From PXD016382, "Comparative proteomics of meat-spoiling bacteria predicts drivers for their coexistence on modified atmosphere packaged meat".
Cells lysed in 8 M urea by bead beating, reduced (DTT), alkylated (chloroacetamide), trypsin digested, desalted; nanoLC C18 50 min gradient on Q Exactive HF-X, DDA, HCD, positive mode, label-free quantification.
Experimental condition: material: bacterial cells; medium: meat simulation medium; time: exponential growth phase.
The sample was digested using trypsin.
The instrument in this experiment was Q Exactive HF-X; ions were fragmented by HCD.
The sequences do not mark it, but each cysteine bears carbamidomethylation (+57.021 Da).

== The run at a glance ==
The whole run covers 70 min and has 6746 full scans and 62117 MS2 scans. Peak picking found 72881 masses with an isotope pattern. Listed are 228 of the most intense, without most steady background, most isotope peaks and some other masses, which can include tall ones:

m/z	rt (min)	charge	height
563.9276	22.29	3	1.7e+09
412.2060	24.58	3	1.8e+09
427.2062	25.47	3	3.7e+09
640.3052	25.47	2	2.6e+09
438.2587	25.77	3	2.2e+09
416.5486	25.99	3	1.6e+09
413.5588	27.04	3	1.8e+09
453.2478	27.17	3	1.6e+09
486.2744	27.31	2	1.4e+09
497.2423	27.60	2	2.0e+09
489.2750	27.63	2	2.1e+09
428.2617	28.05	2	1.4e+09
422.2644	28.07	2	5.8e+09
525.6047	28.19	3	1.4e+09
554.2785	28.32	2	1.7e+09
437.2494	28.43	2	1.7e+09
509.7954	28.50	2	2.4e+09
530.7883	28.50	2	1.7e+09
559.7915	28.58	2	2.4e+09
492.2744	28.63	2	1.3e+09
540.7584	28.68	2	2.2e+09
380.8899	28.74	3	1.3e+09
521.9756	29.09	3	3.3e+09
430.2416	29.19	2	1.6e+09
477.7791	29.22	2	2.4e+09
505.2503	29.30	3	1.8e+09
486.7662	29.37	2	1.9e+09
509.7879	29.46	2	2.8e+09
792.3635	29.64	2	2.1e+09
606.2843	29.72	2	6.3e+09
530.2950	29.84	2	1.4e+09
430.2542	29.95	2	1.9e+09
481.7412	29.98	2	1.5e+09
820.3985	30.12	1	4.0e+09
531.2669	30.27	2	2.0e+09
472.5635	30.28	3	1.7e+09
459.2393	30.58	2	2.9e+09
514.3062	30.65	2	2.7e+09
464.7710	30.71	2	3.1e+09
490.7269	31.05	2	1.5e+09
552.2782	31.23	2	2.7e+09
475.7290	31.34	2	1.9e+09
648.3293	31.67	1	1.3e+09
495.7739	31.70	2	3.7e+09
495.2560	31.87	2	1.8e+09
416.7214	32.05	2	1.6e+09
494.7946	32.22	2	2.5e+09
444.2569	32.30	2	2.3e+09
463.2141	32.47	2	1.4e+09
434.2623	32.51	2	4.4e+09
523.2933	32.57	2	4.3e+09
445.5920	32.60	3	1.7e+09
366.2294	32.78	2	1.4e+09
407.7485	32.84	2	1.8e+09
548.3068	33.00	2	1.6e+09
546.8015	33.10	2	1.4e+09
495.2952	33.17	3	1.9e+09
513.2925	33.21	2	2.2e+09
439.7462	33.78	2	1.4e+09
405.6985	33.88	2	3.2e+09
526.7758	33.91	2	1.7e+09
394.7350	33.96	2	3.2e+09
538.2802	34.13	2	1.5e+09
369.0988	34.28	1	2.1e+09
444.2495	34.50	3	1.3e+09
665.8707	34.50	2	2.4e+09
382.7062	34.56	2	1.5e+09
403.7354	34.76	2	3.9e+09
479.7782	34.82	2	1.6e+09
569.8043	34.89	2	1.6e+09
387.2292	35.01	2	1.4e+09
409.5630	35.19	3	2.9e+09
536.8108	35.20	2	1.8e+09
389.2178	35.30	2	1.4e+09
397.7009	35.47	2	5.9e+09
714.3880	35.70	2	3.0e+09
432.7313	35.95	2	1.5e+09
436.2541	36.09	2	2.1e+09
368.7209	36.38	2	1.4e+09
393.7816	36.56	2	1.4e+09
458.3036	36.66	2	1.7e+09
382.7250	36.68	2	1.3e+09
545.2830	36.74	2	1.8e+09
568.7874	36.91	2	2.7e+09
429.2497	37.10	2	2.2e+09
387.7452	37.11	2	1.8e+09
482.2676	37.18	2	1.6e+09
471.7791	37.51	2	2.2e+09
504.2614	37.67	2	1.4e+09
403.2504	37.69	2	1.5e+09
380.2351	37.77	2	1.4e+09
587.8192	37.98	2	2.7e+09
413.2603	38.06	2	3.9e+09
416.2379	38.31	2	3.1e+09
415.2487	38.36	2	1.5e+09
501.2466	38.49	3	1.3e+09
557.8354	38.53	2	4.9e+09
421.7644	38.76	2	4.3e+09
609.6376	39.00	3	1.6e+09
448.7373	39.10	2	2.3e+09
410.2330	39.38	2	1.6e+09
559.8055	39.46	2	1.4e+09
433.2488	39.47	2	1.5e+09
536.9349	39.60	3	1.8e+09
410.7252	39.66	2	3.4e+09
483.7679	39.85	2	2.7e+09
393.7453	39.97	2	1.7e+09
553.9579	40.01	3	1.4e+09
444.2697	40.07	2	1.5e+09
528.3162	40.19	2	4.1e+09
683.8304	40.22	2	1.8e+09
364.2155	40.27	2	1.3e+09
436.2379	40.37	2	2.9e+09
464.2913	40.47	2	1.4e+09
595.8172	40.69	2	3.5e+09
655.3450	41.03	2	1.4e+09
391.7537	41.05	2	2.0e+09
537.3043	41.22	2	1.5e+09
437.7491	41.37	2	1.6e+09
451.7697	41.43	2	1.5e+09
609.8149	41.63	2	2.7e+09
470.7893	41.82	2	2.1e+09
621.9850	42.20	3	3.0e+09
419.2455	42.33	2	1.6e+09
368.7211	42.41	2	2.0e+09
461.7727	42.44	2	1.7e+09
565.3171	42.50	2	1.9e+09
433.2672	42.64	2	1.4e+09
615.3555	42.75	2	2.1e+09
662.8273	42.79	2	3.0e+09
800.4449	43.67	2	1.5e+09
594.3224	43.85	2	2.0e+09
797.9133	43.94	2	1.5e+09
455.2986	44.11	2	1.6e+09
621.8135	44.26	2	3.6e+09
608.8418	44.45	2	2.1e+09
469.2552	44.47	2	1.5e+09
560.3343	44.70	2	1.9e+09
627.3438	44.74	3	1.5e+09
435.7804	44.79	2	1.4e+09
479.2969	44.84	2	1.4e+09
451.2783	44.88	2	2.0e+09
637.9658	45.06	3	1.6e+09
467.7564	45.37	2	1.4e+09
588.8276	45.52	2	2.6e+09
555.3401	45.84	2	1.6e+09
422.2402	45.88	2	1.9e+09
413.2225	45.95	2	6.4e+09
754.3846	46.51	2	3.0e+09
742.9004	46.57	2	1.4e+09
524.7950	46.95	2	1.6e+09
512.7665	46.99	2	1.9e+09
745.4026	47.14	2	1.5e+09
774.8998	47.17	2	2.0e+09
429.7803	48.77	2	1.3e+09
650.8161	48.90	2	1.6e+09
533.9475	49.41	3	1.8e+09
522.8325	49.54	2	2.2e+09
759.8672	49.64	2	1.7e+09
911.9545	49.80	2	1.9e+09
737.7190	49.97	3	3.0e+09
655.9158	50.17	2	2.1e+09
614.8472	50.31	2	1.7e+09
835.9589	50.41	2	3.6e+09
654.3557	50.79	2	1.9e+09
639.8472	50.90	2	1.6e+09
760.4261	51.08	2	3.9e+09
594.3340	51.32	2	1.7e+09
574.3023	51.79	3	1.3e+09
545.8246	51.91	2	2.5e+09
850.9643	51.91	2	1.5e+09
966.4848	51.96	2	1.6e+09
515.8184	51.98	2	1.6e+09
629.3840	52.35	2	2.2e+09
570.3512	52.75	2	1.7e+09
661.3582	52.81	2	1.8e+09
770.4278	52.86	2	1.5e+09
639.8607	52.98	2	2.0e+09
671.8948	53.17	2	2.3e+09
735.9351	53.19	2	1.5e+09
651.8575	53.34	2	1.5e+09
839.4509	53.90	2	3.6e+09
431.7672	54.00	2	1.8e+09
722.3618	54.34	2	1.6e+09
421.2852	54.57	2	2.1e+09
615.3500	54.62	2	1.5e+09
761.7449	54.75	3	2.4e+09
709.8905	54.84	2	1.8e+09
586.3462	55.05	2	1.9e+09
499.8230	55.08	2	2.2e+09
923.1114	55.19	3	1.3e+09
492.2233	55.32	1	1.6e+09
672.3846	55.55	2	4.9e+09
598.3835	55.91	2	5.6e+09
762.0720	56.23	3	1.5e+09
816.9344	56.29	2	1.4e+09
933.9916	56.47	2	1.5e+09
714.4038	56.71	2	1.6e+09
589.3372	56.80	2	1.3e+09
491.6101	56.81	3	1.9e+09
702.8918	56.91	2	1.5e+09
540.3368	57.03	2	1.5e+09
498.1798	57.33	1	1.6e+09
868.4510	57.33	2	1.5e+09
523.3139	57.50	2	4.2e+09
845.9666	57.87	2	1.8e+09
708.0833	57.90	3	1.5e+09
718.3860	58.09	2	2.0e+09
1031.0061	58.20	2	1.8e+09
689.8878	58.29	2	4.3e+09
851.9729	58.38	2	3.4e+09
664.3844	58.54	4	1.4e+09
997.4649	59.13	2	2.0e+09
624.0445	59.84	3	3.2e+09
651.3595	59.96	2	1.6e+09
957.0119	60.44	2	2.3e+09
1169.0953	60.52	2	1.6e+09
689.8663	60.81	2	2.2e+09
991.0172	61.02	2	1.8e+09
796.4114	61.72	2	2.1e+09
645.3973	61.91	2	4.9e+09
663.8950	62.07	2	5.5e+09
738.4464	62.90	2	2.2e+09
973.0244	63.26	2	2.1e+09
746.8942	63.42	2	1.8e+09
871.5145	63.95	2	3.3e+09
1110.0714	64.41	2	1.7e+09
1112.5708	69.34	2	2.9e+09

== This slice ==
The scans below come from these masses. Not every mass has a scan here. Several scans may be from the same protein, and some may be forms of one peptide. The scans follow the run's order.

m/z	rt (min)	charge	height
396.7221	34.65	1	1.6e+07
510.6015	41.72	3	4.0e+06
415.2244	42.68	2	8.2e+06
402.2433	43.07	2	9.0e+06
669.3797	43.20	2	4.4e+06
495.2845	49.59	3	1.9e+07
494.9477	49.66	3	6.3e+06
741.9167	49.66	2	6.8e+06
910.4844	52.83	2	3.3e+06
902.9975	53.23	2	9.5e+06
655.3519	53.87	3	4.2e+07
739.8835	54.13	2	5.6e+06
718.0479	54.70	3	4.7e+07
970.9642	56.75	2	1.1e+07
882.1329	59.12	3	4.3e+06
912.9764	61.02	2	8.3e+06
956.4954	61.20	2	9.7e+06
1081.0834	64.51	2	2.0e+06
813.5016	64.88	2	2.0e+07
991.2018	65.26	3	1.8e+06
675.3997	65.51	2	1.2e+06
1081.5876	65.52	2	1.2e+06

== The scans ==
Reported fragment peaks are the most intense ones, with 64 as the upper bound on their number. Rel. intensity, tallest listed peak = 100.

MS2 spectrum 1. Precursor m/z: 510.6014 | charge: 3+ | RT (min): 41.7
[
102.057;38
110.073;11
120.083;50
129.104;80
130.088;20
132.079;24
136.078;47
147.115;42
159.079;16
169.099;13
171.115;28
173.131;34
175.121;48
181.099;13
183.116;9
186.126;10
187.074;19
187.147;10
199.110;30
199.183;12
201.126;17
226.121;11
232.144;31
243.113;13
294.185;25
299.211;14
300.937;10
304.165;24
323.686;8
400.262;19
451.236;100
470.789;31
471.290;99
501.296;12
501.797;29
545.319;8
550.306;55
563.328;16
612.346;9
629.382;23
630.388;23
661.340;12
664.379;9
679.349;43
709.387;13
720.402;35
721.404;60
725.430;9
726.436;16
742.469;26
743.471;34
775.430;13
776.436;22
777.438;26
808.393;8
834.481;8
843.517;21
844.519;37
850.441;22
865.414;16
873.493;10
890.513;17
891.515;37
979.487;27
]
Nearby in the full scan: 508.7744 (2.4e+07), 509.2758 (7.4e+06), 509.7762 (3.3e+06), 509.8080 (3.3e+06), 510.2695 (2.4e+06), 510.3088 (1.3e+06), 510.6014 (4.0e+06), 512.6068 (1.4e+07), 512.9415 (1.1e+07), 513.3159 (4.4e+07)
Assigned peaks: Imm-E 102.06 | Imm-F 120.08 | Imm-Y 136.08 | b2-NH3 169.10 | y1 175.12 | b2 186.13 | y3++ 226.12 | y2 304.17 | b6-H2O++ 323.69 | b4 400.26 | y3 451.24 | b5-H2O 545.32 | y4 550.31 | b5 563.33 | y5-H2O 661.34 | b6 664.38 | y5 679.35 | b7 721.40 | y6 808.39 | b8 850.44 | y7 865.41 | b9 979.49
Best match: KGTLYTGEEVFER with an M+1 precursor
Match probability: 99%
Lower-ranked matches: none found
Source protein: N-acetylmannosamine kinase (CKN69_04200, A0A2R7ZUH3)

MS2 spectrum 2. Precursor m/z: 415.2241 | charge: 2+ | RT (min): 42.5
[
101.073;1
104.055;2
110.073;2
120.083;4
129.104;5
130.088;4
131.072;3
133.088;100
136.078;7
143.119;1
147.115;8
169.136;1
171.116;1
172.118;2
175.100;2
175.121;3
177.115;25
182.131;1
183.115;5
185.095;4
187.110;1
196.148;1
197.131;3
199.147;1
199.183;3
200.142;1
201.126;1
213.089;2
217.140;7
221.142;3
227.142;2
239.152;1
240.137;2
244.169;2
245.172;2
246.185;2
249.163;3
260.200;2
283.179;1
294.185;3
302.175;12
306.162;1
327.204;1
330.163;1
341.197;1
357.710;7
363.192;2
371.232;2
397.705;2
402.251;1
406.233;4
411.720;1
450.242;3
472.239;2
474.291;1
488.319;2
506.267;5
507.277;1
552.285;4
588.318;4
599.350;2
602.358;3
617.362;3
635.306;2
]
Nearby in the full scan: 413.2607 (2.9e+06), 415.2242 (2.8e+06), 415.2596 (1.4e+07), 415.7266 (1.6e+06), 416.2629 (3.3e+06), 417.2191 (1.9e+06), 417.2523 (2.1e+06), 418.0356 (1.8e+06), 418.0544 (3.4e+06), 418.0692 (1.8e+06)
Assigned peaks: y1-H2O 129.10 | y1-NH3 130.09 | y1 147.12 | a2 185.10 | b2 213.09 | y2 260.20 | y6++ 357.71 | y4 488.32 | y5-H2O 599.35 | y5 617.36
Best match: DPEDLLK
Match probability: 90%
Lower-ranked matches: none found
Source protein: GTPase HflX (hflX, A0AAW8RAT5)

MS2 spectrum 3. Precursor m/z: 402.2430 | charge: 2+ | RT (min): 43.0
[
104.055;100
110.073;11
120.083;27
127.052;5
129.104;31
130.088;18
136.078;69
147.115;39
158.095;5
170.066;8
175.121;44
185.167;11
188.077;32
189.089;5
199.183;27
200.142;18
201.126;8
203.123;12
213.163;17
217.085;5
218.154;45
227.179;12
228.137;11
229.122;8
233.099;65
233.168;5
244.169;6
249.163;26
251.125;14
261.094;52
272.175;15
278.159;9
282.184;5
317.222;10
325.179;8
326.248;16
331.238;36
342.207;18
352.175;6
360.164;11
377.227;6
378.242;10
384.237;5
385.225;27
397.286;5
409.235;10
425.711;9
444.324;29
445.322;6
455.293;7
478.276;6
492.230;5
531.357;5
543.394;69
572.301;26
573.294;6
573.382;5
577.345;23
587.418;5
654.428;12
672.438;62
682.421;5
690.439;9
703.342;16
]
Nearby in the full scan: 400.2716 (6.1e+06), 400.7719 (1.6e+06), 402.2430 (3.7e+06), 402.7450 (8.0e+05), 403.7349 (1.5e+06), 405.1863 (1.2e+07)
Assigned peaks: Imm-M 104.06 | y1-H2O 129.10 | y1-NH3 130.09 | y1 147.12 | internal VL-CO 185.17 | y2-H2O 200.14 | y2-NH3 201.13 | internal VL 213.16 | y2 218.15 | internal EV 229.12 | a2 233.10 | b2 261.09 | y3 331.24 | internal EVL 342.21 | b3 360.16 | internal VLLA 397.29 | y4 444.32 | internal EVLL 455.29 | y5 543.39 | y6-H2O 654.43 | y6 672.44
Best match: MEVLLAK
Match probability: 99%
Lower-ranked matches: none found
Source protein: N-acetylmannosamine kinase (CKN69_04200, A0A2R7ZUH3)
Apparently also in the isolation window: IIVTVMK, charge 2, m/z 402.26; its peaks: b2 227.18 | y2 278.16 | b3 326.25 | y3 377.23 | y4 478.28 | y5 577.35

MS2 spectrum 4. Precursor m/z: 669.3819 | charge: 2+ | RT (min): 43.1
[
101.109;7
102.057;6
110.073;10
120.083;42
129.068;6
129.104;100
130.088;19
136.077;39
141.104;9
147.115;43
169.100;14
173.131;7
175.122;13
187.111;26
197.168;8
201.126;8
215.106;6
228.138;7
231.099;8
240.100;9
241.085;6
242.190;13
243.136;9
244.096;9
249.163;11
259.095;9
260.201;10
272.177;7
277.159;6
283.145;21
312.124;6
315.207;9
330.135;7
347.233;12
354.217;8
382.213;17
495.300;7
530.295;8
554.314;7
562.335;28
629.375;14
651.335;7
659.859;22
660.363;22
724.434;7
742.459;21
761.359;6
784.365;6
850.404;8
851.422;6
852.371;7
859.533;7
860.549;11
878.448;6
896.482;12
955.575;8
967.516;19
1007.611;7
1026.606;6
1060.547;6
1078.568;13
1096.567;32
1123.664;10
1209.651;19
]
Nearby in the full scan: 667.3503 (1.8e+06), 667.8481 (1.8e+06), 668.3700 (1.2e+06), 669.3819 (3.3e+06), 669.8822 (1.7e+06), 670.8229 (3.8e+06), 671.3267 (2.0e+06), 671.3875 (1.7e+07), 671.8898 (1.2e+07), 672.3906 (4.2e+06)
Assigned peaks: Imm-K 101.11 | y1-H2O 129.10 | y1-NH3 130.09 | y1 147.12 | a2 187.11 | y2-NH3 201.13 | b2 215.11 | internal VAG 228.14 | internal PAN 283.15 | y3 315.21 | internal VPAN 382.21 | internal PANVI 495.30 | y6 530.30 | y12++ 562.34 | y7 629.38 | y8-H2O 724.43 | y8 742.46 | y10 955.58 | y11 1026.61 | y12 1123.66
Best match: DVPANVIVAGSPAK
Match probability: 99%
Lower-ranked matches: none found
Source protein: Sugar O-acetyltransferase (MX635_10240, A0AAW8RF91)

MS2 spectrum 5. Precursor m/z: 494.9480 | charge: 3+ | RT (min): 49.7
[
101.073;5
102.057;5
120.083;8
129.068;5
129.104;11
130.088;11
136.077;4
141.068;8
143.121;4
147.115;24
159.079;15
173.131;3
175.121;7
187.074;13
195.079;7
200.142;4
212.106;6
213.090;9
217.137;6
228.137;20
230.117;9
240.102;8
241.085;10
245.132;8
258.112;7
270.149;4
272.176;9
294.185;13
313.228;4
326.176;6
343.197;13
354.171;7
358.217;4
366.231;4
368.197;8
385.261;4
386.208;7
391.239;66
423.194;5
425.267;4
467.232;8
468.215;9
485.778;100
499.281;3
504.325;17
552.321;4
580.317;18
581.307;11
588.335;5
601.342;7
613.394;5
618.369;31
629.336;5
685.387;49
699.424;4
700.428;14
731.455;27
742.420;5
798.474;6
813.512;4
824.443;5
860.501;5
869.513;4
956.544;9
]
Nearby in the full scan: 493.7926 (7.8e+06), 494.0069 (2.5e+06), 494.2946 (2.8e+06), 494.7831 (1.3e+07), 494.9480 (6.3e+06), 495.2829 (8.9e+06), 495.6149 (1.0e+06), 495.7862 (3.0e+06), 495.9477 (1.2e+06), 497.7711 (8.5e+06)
Assigned peaks: Imm-E 102.06 | Imm-Y 136.08 | a2 159.08 | y1 175.12 | b2 187.07 | y5++ 343.20 | y3 425.27 | y4 588.34 | y5 685.39 | y6 798.47 | y7 869.51 | y8 956.54
Best match: GEIGGISAIPYIHR
Match probability: 99%
Lower-ranked matches: none found
Source protein: N-acetylmannosamine kinase (CKN69_04200, A0A2R7ZUH3)

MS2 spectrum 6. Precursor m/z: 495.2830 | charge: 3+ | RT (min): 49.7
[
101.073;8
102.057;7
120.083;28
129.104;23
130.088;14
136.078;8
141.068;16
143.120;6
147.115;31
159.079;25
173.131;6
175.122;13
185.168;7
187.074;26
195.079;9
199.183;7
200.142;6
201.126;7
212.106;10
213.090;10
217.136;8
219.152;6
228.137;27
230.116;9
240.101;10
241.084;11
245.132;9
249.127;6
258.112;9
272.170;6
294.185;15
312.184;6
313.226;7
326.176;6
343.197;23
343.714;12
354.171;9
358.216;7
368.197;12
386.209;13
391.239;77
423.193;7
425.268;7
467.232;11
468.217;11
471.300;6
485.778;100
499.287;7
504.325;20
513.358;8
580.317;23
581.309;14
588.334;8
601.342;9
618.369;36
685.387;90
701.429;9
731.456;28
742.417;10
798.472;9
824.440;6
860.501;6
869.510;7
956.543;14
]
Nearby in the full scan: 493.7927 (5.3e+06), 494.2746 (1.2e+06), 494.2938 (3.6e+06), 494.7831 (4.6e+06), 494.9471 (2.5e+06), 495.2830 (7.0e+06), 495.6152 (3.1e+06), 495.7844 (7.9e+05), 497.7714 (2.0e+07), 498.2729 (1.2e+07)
Assigned peaks: Imm-E 102.06 | Imm-Y 136.08 | a2 159.08 | y1 175.12 | b2 187.07 | internal IGG 228.14 | y2 312.18 | y5++ 343.20 | y3 425.27 | y4 588.33 | y5 685.39 | y6 798.47 | y7 869.51 | y8 956.54
Best match: GEIGGISAIPYIHR with an M+1 precursor
Match probability: 99%
Lower-ranked matches: none found
Source protein: N-acetylmannosamine kinase (CKN69_04200, A0A2R7ZUH3)

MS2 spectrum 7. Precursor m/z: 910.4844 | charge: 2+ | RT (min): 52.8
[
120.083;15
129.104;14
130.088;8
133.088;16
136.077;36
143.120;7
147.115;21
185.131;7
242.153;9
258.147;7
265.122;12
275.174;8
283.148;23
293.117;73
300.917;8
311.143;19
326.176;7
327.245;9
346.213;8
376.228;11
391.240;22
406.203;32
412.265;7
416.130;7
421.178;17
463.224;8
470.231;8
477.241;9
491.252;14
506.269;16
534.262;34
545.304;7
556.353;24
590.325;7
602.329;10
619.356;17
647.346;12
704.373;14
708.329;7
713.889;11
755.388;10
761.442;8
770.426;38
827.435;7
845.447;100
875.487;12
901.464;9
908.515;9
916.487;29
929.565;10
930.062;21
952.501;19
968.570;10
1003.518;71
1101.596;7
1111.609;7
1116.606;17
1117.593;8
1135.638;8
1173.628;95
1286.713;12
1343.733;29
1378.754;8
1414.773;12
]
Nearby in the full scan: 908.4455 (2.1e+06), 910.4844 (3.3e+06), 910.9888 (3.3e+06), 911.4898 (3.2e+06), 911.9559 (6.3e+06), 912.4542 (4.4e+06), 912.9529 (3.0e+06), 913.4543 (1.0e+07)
Assigned peaks: y1-H2O 129.10 | y1-NH3 130.09 | Imm-Y 136.08 | y1 147.12 | internal IA 185.13 | internal IAG 242.15 | y2-NH3 258.15 | a2 265.12 | y2 275.17 | b2 293.12 | y3 376.23 | b3 406.20 | internal PGTVD 470.23 | b4 477.24 | y4 491.25 | a5 506.27 | b5 534.26 | y5 590.33 | a6 619.36 | b6 647.35 | b7 704.37 | y8-H2O 827.44 | y8 845.45 | y9 916.49 | y10 1003.52 | y11 1116.61 | y12 1173.63 | y13 1286.71 | y14 1343.73 | y15 1414.77
Best match: YEIAGIGISAPGTVDTQK
Match probability: 99%
Lower-ranked matches: none found
Source protein: N-acetylmannosamine kinase (CKN69_04200, A0A2R7ZUH3)
Apparently also in the isolation window: YFMNENLFNQKPFK, charge 2, m/z 910.46; its peaks: b2 311.14 | y3 391.24 | y6 761.44 | y7 908.52 | y9 1135.64

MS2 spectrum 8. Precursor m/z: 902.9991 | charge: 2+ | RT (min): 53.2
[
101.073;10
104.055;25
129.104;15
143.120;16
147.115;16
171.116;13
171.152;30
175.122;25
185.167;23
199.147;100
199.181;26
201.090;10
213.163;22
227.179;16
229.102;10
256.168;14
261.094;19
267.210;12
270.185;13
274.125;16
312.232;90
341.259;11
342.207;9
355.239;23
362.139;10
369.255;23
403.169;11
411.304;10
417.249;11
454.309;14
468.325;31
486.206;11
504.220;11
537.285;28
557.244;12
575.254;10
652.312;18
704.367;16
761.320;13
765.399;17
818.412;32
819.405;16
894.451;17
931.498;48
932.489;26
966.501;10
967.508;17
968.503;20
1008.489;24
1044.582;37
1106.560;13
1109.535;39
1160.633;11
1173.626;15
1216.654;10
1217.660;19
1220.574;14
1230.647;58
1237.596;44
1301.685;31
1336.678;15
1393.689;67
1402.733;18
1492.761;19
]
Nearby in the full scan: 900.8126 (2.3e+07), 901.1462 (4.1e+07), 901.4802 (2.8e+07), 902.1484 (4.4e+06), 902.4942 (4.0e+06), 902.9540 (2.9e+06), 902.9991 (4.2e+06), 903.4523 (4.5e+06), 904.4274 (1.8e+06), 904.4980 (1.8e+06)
Assigned peaks: Imm-Q 101.07 | a2 171.15 | y1 175.12 | b2 199.15 | internal VGV 256.17 | internal IVG 270.19 | b3 312.23 | internal VIVG 369.26 | b4 411.30 | b5 468.33 | y4 537.29 | y5 652.31 | y6 765.40 | y7 894.45 | y8 1008.49 | y9 1109.54 | y10-NH3 1220.57 | y10 1237.60 | y11 1336.68 | y12 1393.69 | y13 1492.76
Best match: VVIVGVQTNELDTNFR with an M+1 precursor
Match probability: 99%
Lower-ranked matches: none found
Source protein: GTPase HflX (hflX, A0AAW8RAT5)

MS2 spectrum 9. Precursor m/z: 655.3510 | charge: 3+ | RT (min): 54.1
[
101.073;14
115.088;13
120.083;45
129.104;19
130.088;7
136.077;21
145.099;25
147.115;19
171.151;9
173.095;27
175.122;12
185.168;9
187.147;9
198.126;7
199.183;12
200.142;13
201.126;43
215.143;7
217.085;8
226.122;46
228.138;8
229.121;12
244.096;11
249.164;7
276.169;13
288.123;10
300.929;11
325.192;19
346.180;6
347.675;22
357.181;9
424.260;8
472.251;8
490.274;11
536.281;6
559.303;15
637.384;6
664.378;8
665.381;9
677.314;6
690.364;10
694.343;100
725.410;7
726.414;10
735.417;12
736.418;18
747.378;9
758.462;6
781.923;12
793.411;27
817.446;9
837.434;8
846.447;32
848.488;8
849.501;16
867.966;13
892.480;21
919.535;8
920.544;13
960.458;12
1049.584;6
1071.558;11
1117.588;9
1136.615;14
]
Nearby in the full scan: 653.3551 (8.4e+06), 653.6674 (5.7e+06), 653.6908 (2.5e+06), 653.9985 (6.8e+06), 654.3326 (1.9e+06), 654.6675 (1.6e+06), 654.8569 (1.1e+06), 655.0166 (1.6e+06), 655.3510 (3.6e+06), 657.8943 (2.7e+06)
Assigned peaks: Imm-Q 101.07 | Imm-F 120.08 | Imm-Y 136.08 | y1 175.12 | b2 244.10 | internal VPQ 325.19 | y5++ 347.68 | b3 357.18 | internal VPQV 424.26 | b8++ 472.25 | internal KDFV 490.27 | b9++ 536.28 | y9++ 559.30 | y5-NH3 677.31 | y5 694.34 | b6 747.38 | y6 793.41 | b7 846.45 | y7 892.48 | b9 1071.56 | y9 1117.59
Best match: NELKDFVPQVVPCVYR with an M+1 precursor
Match probability: 99%
Lower-ranked matches: none found
Source protein: N-acetylmannosamine kinase (CKN69_04200, A0A2R7ZUH3)

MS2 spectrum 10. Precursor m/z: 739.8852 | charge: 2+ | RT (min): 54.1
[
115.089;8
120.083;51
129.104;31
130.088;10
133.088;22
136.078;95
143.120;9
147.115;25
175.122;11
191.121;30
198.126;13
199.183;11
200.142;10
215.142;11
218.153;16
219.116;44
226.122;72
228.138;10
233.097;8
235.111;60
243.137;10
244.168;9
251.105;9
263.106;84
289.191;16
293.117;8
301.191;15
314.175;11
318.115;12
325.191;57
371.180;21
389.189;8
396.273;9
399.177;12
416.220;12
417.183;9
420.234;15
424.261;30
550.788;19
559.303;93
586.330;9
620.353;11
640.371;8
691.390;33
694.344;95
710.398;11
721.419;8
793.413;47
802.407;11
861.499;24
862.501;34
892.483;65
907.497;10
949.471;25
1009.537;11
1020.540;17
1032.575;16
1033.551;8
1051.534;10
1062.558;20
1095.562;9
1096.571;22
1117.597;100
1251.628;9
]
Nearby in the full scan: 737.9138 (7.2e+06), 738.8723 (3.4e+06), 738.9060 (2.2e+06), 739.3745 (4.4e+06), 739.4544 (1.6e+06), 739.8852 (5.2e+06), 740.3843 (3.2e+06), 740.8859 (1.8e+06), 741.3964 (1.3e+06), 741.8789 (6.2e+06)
Assigned peaks: Imm-F 120.08 | Imm-Y 136.08 | y1 175.12 | internal PQ-CO 198.13 | internal QV-CO 200.14 | internal PQ 226.12 | internal QV 228.14 | a2 235.11 | b2 263.11 | internal VPQ 325.19 | y3-NH3 420.23 | internal VPQV 424.26 | y9-NH3++ 550.79 | y9++ 559.30 | y5 694.34 | y6 793.41 | y7 892.48 | y8 1020.54 | y9 1117.60
Best match: DFVPQVVPCVYR
Match probability: 99%
Lower-ranked matches: none found
Source protein: N-acetylmannosamine kinase (CKN69_04200, A0A2R7ZUH3)

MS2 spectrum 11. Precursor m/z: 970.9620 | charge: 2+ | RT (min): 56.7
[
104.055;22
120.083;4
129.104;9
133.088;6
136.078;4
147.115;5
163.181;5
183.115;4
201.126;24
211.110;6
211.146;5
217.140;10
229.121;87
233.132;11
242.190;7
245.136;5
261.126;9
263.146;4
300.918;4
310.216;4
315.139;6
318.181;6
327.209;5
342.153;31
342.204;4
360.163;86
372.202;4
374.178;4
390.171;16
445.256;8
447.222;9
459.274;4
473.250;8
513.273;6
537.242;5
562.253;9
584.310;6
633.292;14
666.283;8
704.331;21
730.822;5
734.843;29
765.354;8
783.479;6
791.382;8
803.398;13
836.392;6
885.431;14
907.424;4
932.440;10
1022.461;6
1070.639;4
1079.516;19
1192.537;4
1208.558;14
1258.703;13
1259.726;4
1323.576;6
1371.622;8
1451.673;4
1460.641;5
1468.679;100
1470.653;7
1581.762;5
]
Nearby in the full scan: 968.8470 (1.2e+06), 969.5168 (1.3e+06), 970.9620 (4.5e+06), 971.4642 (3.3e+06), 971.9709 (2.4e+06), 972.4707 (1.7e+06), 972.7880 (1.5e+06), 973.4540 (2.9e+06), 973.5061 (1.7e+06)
Assigned peaks: Imm-M 104.06 | Imm-F 120.08 | y1-H2O 129.10 | Imm-Y 136.08 | y1 147.12 | a2 201.13 | b2-H2O 211.11 | internal LP 211.15 | internal ML-CO 217.14 | b2 229.12 | internal PY-CO 233.13 | internal ML 245.14 | internal PY 261.13 | y3 318.18 | b3-H2O 342.15 | b3 360.16 | internal PYE 390.17 | a4 445.26 | y4 447.22 | b4 473.25 | internal PYEF 537.24 | y5 562.25 | y6 633.29 | internal PYEFE 666.28 | y7 704.33 | y13++ 734.84 | internal PYEFEV 765.35 | y14++ 791.38 | y8 803.40 | y9 932.44 | y10 1079.52 | y11 1208.56 | y12 1371.62 | y13 1468.68 | y14 1581.76
Best match: EVMLPYEFEVAADEGNK
Match probability: 99%
Lower-ranked matches: none found
Source protein: GTPase HflX (hflX, A0AAW8RAT5)

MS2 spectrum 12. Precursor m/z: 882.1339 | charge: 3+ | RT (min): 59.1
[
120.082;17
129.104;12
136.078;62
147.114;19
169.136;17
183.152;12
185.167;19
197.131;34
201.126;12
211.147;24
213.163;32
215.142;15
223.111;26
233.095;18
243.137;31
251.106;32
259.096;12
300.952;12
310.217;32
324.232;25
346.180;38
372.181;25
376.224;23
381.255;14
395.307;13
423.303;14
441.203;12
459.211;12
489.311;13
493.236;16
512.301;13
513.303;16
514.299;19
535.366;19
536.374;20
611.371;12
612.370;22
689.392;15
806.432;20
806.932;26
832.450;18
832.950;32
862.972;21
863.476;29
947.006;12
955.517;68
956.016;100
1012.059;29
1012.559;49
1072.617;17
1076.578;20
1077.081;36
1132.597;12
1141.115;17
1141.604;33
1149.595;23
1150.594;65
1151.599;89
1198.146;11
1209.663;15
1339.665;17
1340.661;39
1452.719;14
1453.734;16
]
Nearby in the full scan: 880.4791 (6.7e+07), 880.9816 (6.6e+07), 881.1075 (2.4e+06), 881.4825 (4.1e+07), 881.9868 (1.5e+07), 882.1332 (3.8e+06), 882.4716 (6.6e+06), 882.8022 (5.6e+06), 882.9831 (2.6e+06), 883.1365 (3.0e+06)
Assigned peaks: y1-H2O 129.10 | Imm-Y 136.08 | y1 147.11 | a2 223.11 | b2-H2O 233.10 | b2 251.11 | b3-H2O 346.18 | internal LEE 372.18 | y3 376.22 | internal SLEE 459.21 | y4 489.31 | b4 493.24 | y6 689.39 | y15++ 806.43 | y15++ iso1 806.93 | y16++ 862.97 | y16++ iso1 863.48 | y18-NH3++ 947.01 | y18++ 955.52 | y18++ iso1 956.02 | y19++ 1012.06 | y19++ iso1 1012.56 | y10 1072.62 | y20++ 1076.58 | y20++ iso1 1077.08 | y21-NH3++ 1132.60 | y21++ 1141.12 | y11 1209.66
Best match: YSLEELGQLTETAHGQVVAELTQK
Match probability: 99%
Lower-ranked matches: none found
Source protein: GTPase HflX (hflX, A0AAW8RAT5)

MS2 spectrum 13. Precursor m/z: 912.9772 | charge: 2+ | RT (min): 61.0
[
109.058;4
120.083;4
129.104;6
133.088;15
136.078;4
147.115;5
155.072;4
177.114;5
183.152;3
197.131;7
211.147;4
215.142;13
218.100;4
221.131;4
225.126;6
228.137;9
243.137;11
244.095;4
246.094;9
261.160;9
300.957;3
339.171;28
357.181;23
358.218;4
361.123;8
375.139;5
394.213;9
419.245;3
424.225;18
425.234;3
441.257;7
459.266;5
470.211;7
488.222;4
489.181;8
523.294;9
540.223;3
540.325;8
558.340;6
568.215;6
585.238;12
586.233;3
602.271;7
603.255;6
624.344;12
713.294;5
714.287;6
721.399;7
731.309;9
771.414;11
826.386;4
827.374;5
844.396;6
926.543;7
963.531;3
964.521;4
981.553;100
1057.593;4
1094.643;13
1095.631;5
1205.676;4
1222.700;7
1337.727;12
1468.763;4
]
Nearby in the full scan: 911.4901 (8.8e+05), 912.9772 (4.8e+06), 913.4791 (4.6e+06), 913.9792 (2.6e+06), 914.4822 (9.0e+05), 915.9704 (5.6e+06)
Assigned peaks: Imm-F 120.08 | y1-H2O 129.10 | Imm-Y 136.08 | y1 147.12 | internal IP-CO 183.15 | internal IP 211.15 | a2 215.14 | internal NM-CO 218.10 | b2-H2O 225.13 | internal LN 228.14 | b2 243.14 | internal DQ 244.10 | internal NM 246.09 | y2 261.16 | b3-H2O 339.17 | b3 357.18 | internal PIF 358.22 | internal NMD 361.12 | internal MDQ 375.14 | y3 424.23 | internal PIFT 459.27 | b4-H2O 470.21 | b4 488.22 | internal NMDQ 489.18 | y4 523.29 | internal PIFTV 558.34 | b5-H2O 585.24 | b5 603.26 | y5 624.34 | b6-NH3 714.29 | internal PIFTVY 721.40 | b6 731.31 | y6 771.41 | b7-H2O 826.39 | b7-NH3 827.37 | b7 844.40 | y8-NH3 964.52 | y8 981.55 | y9 1094.64 | y10-NH3 1205.68 | y10 1222.70 | y11 1337.73 | y12 1468.76
Best match: ELNMDQIPIFTVYNK
Match probability: 99%
Lower-ranked matches: none found
Source protein: GTPase HflX (hflX, A0AAW8RAT5)

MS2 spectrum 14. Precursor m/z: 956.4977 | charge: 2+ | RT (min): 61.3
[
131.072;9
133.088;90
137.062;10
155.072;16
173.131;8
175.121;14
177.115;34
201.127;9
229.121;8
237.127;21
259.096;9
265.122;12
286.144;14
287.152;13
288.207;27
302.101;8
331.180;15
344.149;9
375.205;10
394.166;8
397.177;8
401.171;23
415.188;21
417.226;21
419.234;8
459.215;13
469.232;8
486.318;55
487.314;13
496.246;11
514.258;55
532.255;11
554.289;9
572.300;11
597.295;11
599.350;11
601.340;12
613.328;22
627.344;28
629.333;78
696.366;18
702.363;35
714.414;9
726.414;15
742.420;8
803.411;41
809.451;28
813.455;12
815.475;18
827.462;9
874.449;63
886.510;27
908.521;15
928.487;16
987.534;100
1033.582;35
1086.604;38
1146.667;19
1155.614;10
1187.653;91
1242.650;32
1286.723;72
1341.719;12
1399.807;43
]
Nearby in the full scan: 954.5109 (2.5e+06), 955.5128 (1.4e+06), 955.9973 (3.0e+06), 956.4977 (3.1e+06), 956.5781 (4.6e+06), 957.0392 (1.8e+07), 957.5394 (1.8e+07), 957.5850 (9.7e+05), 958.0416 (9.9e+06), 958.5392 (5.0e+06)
Assigned peaks: y1 175.12 | a2 237.13 | b2 265.12 | b3 394.17 | y5 601.34 | y7 815.48 | y8 886.51 | y9 1033.58 | y10 1146.67
Best match: TYEENQLFATLDPLTR with an M+1 precursor
Match probability: 95%
Lower-ranked matches: none found
Source protein: GTPase HflX (hflX, A0AAW8RAT5)

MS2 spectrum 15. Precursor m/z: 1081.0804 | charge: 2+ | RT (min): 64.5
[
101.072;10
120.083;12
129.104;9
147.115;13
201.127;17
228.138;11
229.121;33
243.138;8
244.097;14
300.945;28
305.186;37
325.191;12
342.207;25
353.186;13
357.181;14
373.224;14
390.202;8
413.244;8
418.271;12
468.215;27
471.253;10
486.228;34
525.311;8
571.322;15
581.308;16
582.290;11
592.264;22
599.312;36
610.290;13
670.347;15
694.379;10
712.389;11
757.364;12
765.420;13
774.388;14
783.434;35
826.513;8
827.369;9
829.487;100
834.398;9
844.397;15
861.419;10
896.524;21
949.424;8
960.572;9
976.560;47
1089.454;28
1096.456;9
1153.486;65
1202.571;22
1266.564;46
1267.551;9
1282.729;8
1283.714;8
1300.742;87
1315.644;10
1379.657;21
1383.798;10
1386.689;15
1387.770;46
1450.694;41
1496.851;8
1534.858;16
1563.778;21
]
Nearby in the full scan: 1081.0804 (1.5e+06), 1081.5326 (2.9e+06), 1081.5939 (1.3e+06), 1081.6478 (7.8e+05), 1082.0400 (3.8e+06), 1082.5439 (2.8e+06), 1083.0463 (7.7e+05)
Assigned peaks: Imm-F 120.08 | y1-H2O 129.10 | y1 147.12 | a2 201.13 | internal LN 228.14 | b2 229.12 | y3 305.19 | internal PNL 325.19 | b3 342.21 | y4 418.27 | internal PNSLI 525.31 | b6-NH3 610.29 | b7-NH3 757.36 | b7 774.39 | y8 829.49 | b8-NH3 844.40 | b8 861.42 | y9 976.56 | y12-H2O 1282.73 | y12-NH3 1283.71 | y12 1300.74 | b12-NH3 1315.64 | y13 1387.77 | y14 1534.86
Best match: DLLNGNFSPNLFPNSLISAK
Match probability: 90%
Lower-ranked matches: none found
Source protein: GTPase HflX (hflX, A0AAW8RAT5)

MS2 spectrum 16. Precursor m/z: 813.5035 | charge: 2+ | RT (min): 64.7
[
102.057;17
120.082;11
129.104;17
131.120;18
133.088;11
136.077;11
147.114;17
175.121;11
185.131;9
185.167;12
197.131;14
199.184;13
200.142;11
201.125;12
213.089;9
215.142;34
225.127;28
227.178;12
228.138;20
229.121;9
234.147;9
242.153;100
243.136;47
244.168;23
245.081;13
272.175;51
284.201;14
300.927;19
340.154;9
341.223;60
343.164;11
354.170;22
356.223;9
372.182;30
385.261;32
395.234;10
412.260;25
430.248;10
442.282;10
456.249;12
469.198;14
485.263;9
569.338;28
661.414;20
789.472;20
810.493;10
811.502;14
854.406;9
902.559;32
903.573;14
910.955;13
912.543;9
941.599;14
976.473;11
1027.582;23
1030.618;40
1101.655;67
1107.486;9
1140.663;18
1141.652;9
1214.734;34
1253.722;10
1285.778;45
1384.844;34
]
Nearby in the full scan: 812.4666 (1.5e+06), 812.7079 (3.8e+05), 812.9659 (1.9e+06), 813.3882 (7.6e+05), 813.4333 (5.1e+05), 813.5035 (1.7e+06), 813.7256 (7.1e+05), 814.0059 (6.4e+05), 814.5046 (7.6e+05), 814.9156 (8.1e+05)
Assigned peaks: Imm-Y 136.08 | y1 175.12 | internal AL 185.13 | internal LL-CO 199.18 | internal QV-CO 200.14 | b2-NH3 225.13 | internal LL 227.18 | internal QV 228.14 | b2 242.15 | y2 272.18 | internal VAL 284.20 | b3 341.22 | y3 385.26 | b4-NH3 395.23 | b4 412.26 | y5 661.41 | y6 789.47 | y7 902.56 | y8 1030.62 | y9 1101.66 | y10 1214.73 | y11 1285.78 | y12 1384.84
Best match: LQVALAQLQYLLPR
Match probability: 99%
Lower-ranked matches: none found
Source protein: GTPase HflX (hflX, A0AAW8RAT5)
Apparently also in the isolation window: ELELLDTPGILWPK, charge 2, m/z 812.47; its peaks: y1 147.11 | b2 243.14 | y2 244.17 | b3 372.18 | y3 430.25 | b4 485.26 | y7 810.49

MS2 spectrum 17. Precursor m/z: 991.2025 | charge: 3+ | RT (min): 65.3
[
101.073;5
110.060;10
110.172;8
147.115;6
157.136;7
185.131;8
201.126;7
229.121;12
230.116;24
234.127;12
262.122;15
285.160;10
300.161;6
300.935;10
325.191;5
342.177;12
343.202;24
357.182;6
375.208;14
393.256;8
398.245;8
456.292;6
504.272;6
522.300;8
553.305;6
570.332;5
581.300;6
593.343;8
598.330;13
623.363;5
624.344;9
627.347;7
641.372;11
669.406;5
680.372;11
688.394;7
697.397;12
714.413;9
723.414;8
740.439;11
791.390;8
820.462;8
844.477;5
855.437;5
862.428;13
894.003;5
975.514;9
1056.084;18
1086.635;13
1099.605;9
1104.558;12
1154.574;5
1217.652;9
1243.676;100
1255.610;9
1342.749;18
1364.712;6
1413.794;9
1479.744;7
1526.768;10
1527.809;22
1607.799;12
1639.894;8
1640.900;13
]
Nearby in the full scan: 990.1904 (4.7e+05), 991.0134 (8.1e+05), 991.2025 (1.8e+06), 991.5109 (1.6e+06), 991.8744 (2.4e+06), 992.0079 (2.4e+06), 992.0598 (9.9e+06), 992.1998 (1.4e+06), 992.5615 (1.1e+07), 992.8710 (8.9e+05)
Against scan 15, this peptide measures about 810.44 Da heavier. Shared peaks include scan 15's b2 and y1. Shifted by that mass: scan 15's y8 to 1639.89 (y15 here).
Assigned peaks: y1 147.12 | a2 201.13 | b2 229.12 | y6 714.41 | y15++ 820.46 | y16++ 894.00 | y19++ 1056.08 | y20++ 1099.61 | y15 1639.89 | y15 iso1 1640.90
Best match: DLLNGNFSPNLFPNSLISAKDPEDLLK
Match probability: 60%
Lower-ranked matches: none found
Source protein: GTPase HflX (hflX, A0AAW8RAT5), if the peptide is right
Apparently also in the isolation window: NFLGADFLELATDEEAVK, charge 2, m/z 991.51; its peaks: b2 262.12 | b3 375.21 | y7 791.39 | y8 862.43 | y9 975.51 | y10 1104.56 | y12 1364.71 | y13 1479.74 | y15 1607.80

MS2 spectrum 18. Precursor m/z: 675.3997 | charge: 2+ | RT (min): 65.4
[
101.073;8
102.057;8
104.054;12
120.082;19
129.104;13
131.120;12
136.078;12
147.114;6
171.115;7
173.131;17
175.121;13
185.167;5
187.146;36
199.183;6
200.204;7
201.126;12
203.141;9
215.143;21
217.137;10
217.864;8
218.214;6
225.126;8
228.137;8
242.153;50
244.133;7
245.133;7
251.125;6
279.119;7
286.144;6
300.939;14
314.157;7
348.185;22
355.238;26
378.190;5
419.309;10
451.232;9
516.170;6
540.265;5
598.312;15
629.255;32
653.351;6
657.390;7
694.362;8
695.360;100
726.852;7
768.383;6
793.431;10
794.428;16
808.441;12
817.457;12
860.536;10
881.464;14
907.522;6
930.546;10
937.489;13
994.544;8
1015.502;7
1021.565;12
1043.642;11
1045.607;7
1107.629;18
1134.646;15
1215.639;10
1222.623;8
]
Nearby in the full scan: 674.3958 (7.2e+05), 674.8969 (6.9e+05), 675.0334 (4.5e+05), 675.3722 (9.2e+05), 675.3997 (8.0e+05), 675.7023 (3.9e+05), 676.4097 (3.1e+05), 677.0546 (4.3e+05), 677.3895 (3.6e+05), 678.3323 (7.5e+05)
Assigned peaks: Imm-Q 101.07 | Imm-M 104.05 | Imm-F 120.08 | y1 175.12 | b2-NH3 225.13 | b2 242.15 | b3 355.24 | y4 540.27 | y5 653.35 | y6 768.38 | y7 881.46 | y8-CH4SO 930.55 | y8 994.54 | y9-CH4SO 1043.64 | y9 1107.63
Best match: IQLILDIFAM[Oxidation]R with an M+1 precursor
Match probability: 99%
Lower-ranked matches: none found
Source protein: GTPase HflX (hflX, A0AAW8RAT5)

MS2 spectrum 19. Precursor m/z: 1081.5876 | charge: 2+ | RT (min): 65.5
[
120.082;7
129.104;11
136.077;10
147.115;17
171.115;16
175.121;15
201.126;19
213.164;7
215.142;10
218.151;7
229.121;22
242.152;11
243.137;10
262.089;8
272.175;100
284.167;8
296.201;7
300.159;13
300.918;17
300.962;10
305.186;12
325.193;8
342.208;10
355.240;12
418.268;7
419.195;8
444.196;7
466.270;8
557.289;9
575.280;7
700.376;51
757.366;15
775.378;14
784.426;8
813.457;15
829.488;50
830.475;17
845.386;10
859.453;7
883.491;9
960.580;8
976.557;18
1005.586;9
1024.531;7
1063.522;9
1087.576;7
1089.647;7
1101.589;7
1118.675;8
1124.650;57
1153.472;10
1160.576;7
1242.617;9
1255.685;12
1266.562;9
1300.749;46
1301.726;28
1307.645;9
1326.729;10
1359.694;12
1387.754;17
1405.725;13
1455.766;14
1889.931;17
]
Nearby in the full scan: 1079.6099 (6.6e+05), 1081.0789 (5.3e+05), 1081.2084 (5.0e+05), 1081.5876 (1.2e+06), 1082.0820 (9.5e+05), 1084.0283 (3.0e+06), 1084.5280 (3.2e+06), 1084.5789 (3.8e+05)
Assigned peaks: Imm-F 120.08 | y1-H2O 129.10 | y1 147.12 | a2 201.13 | y2 218.15 | b2 229.12 | y3 305.19 | internal PNL 325.19 | b3 342.21 | y4 418.27 | b7-H2O 757.37 | b7 775.38 | y8 829.49 | b8-NH3 845.39 | y9 976.56 | y10 1089.65 | y12 1300.75 | y13 1387.75
Best match: DLLN[Deamidated]GNFSPNLFPNSLISAK
Match probability: 45%
Lower-ranked matches: DLLNGNFSPNLFPNSLISAK with an M+1 precursor 35%; DLLNGN[Deamidated]FSPNLFPNSLISAK 10%
Deamidation and a 13C precursor both add about 1 Da.
Source protein: GTPase HflX (hflX, A0AAW8RAT5)

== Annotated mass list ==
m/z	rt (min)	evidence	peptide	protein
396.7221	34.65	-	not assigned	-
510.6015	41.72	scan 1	KGTLYTGEEVFER with an M+1 precursor	N-acetylmannosamine kinase (A0A2R7ZUH3)
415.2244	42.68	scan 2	DPEDLLK	hflX
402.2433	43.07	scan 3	MEVLLAK	N-acetylmannosamine kinase (A0A2R7ZUH3)
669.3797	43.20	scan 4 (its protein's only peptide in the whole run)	DVPANVIVAGSPAK	Sugar O-acetyltransferase (A0AAW8RF91) (rests on one peptide)
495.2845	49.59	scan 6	GEIGGISAIPYIHR with an M+1 precursor	N-acetylmannosamine kinase (A0A2R7ZUH3)
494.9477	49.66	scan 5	GEIGGISAIPYIHR	N-acetylmannosamine kinase (A0A2R7ZUH3)
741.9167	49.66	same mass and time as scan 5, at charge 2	GEIGGISAIPYIHR	N-acetylmannosamine kinase (A0A2R7ZUH3)
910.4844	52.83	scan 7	YEIAGIGISAPGTVDTQK	N-acetylmannosamine kinase (A0A2R7ZUH3)
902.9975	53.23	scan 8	VVIVGVQTNELDTNFR with an M+1 precursor	hflX
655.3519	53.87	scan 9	NELKDFVPQVVPCVYR with an M+1 precursor	N-acetylmannosamine kinase (A0A2R7ZUH3)
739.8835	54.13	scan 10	DFVPQVVPCVYR	N-acetylmannosamine kinase (A0A2R7ZUH3)
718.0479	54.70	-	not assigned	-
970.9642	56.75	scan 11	EVMLPYEFEVAADEGNK	hflX
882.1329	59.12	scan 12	YSLEELGQLTETAHGQVVAELTQK	hflX
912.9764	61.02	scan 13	ELNMDQIPIFTVYNK	hflX
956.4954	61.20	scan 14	TYEENQLFATLDPLTR with an M+1 precursor	hflX
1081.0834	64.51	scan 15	DLLNGNFSPNLFPNSLISAK	hflX
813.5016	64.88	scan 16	LQVALAQLQYLLPR	hflX
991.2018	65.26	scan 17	DLLNGNFSPNLFPNSLISAKDPEDLLK (uncertain)	hflX, if the peptide is right
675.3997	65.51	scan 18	IQLILDIFAM[Oxidation]R with an M+1 precursor	hflX
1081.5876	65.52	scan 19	DLLN[Deamidated]GNFSPNLFPNSLISAK (uncertain)	hflX

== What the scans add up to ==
- Scans 1, 3, 5, 6, 7, 9 and 10: 6 peptides of N-acetylmannosamine kinase (CKN69_04200, A0A2R7ZUH3). These scans cover residues 53-84, 182-194 and 249-271 of its 291 residues.
- Scans 2, 8, 11, 12, 13, 14, 15, 16, 18 and 19: 9 peptides of GTPase HflX (hflX, A0AAW8RAT5). These scans cover residues 10-49, 105-115, 123-136, 223-238, 305-319, 321-347 and 358-374 of its 415 residues. Scan 17 may belong here too.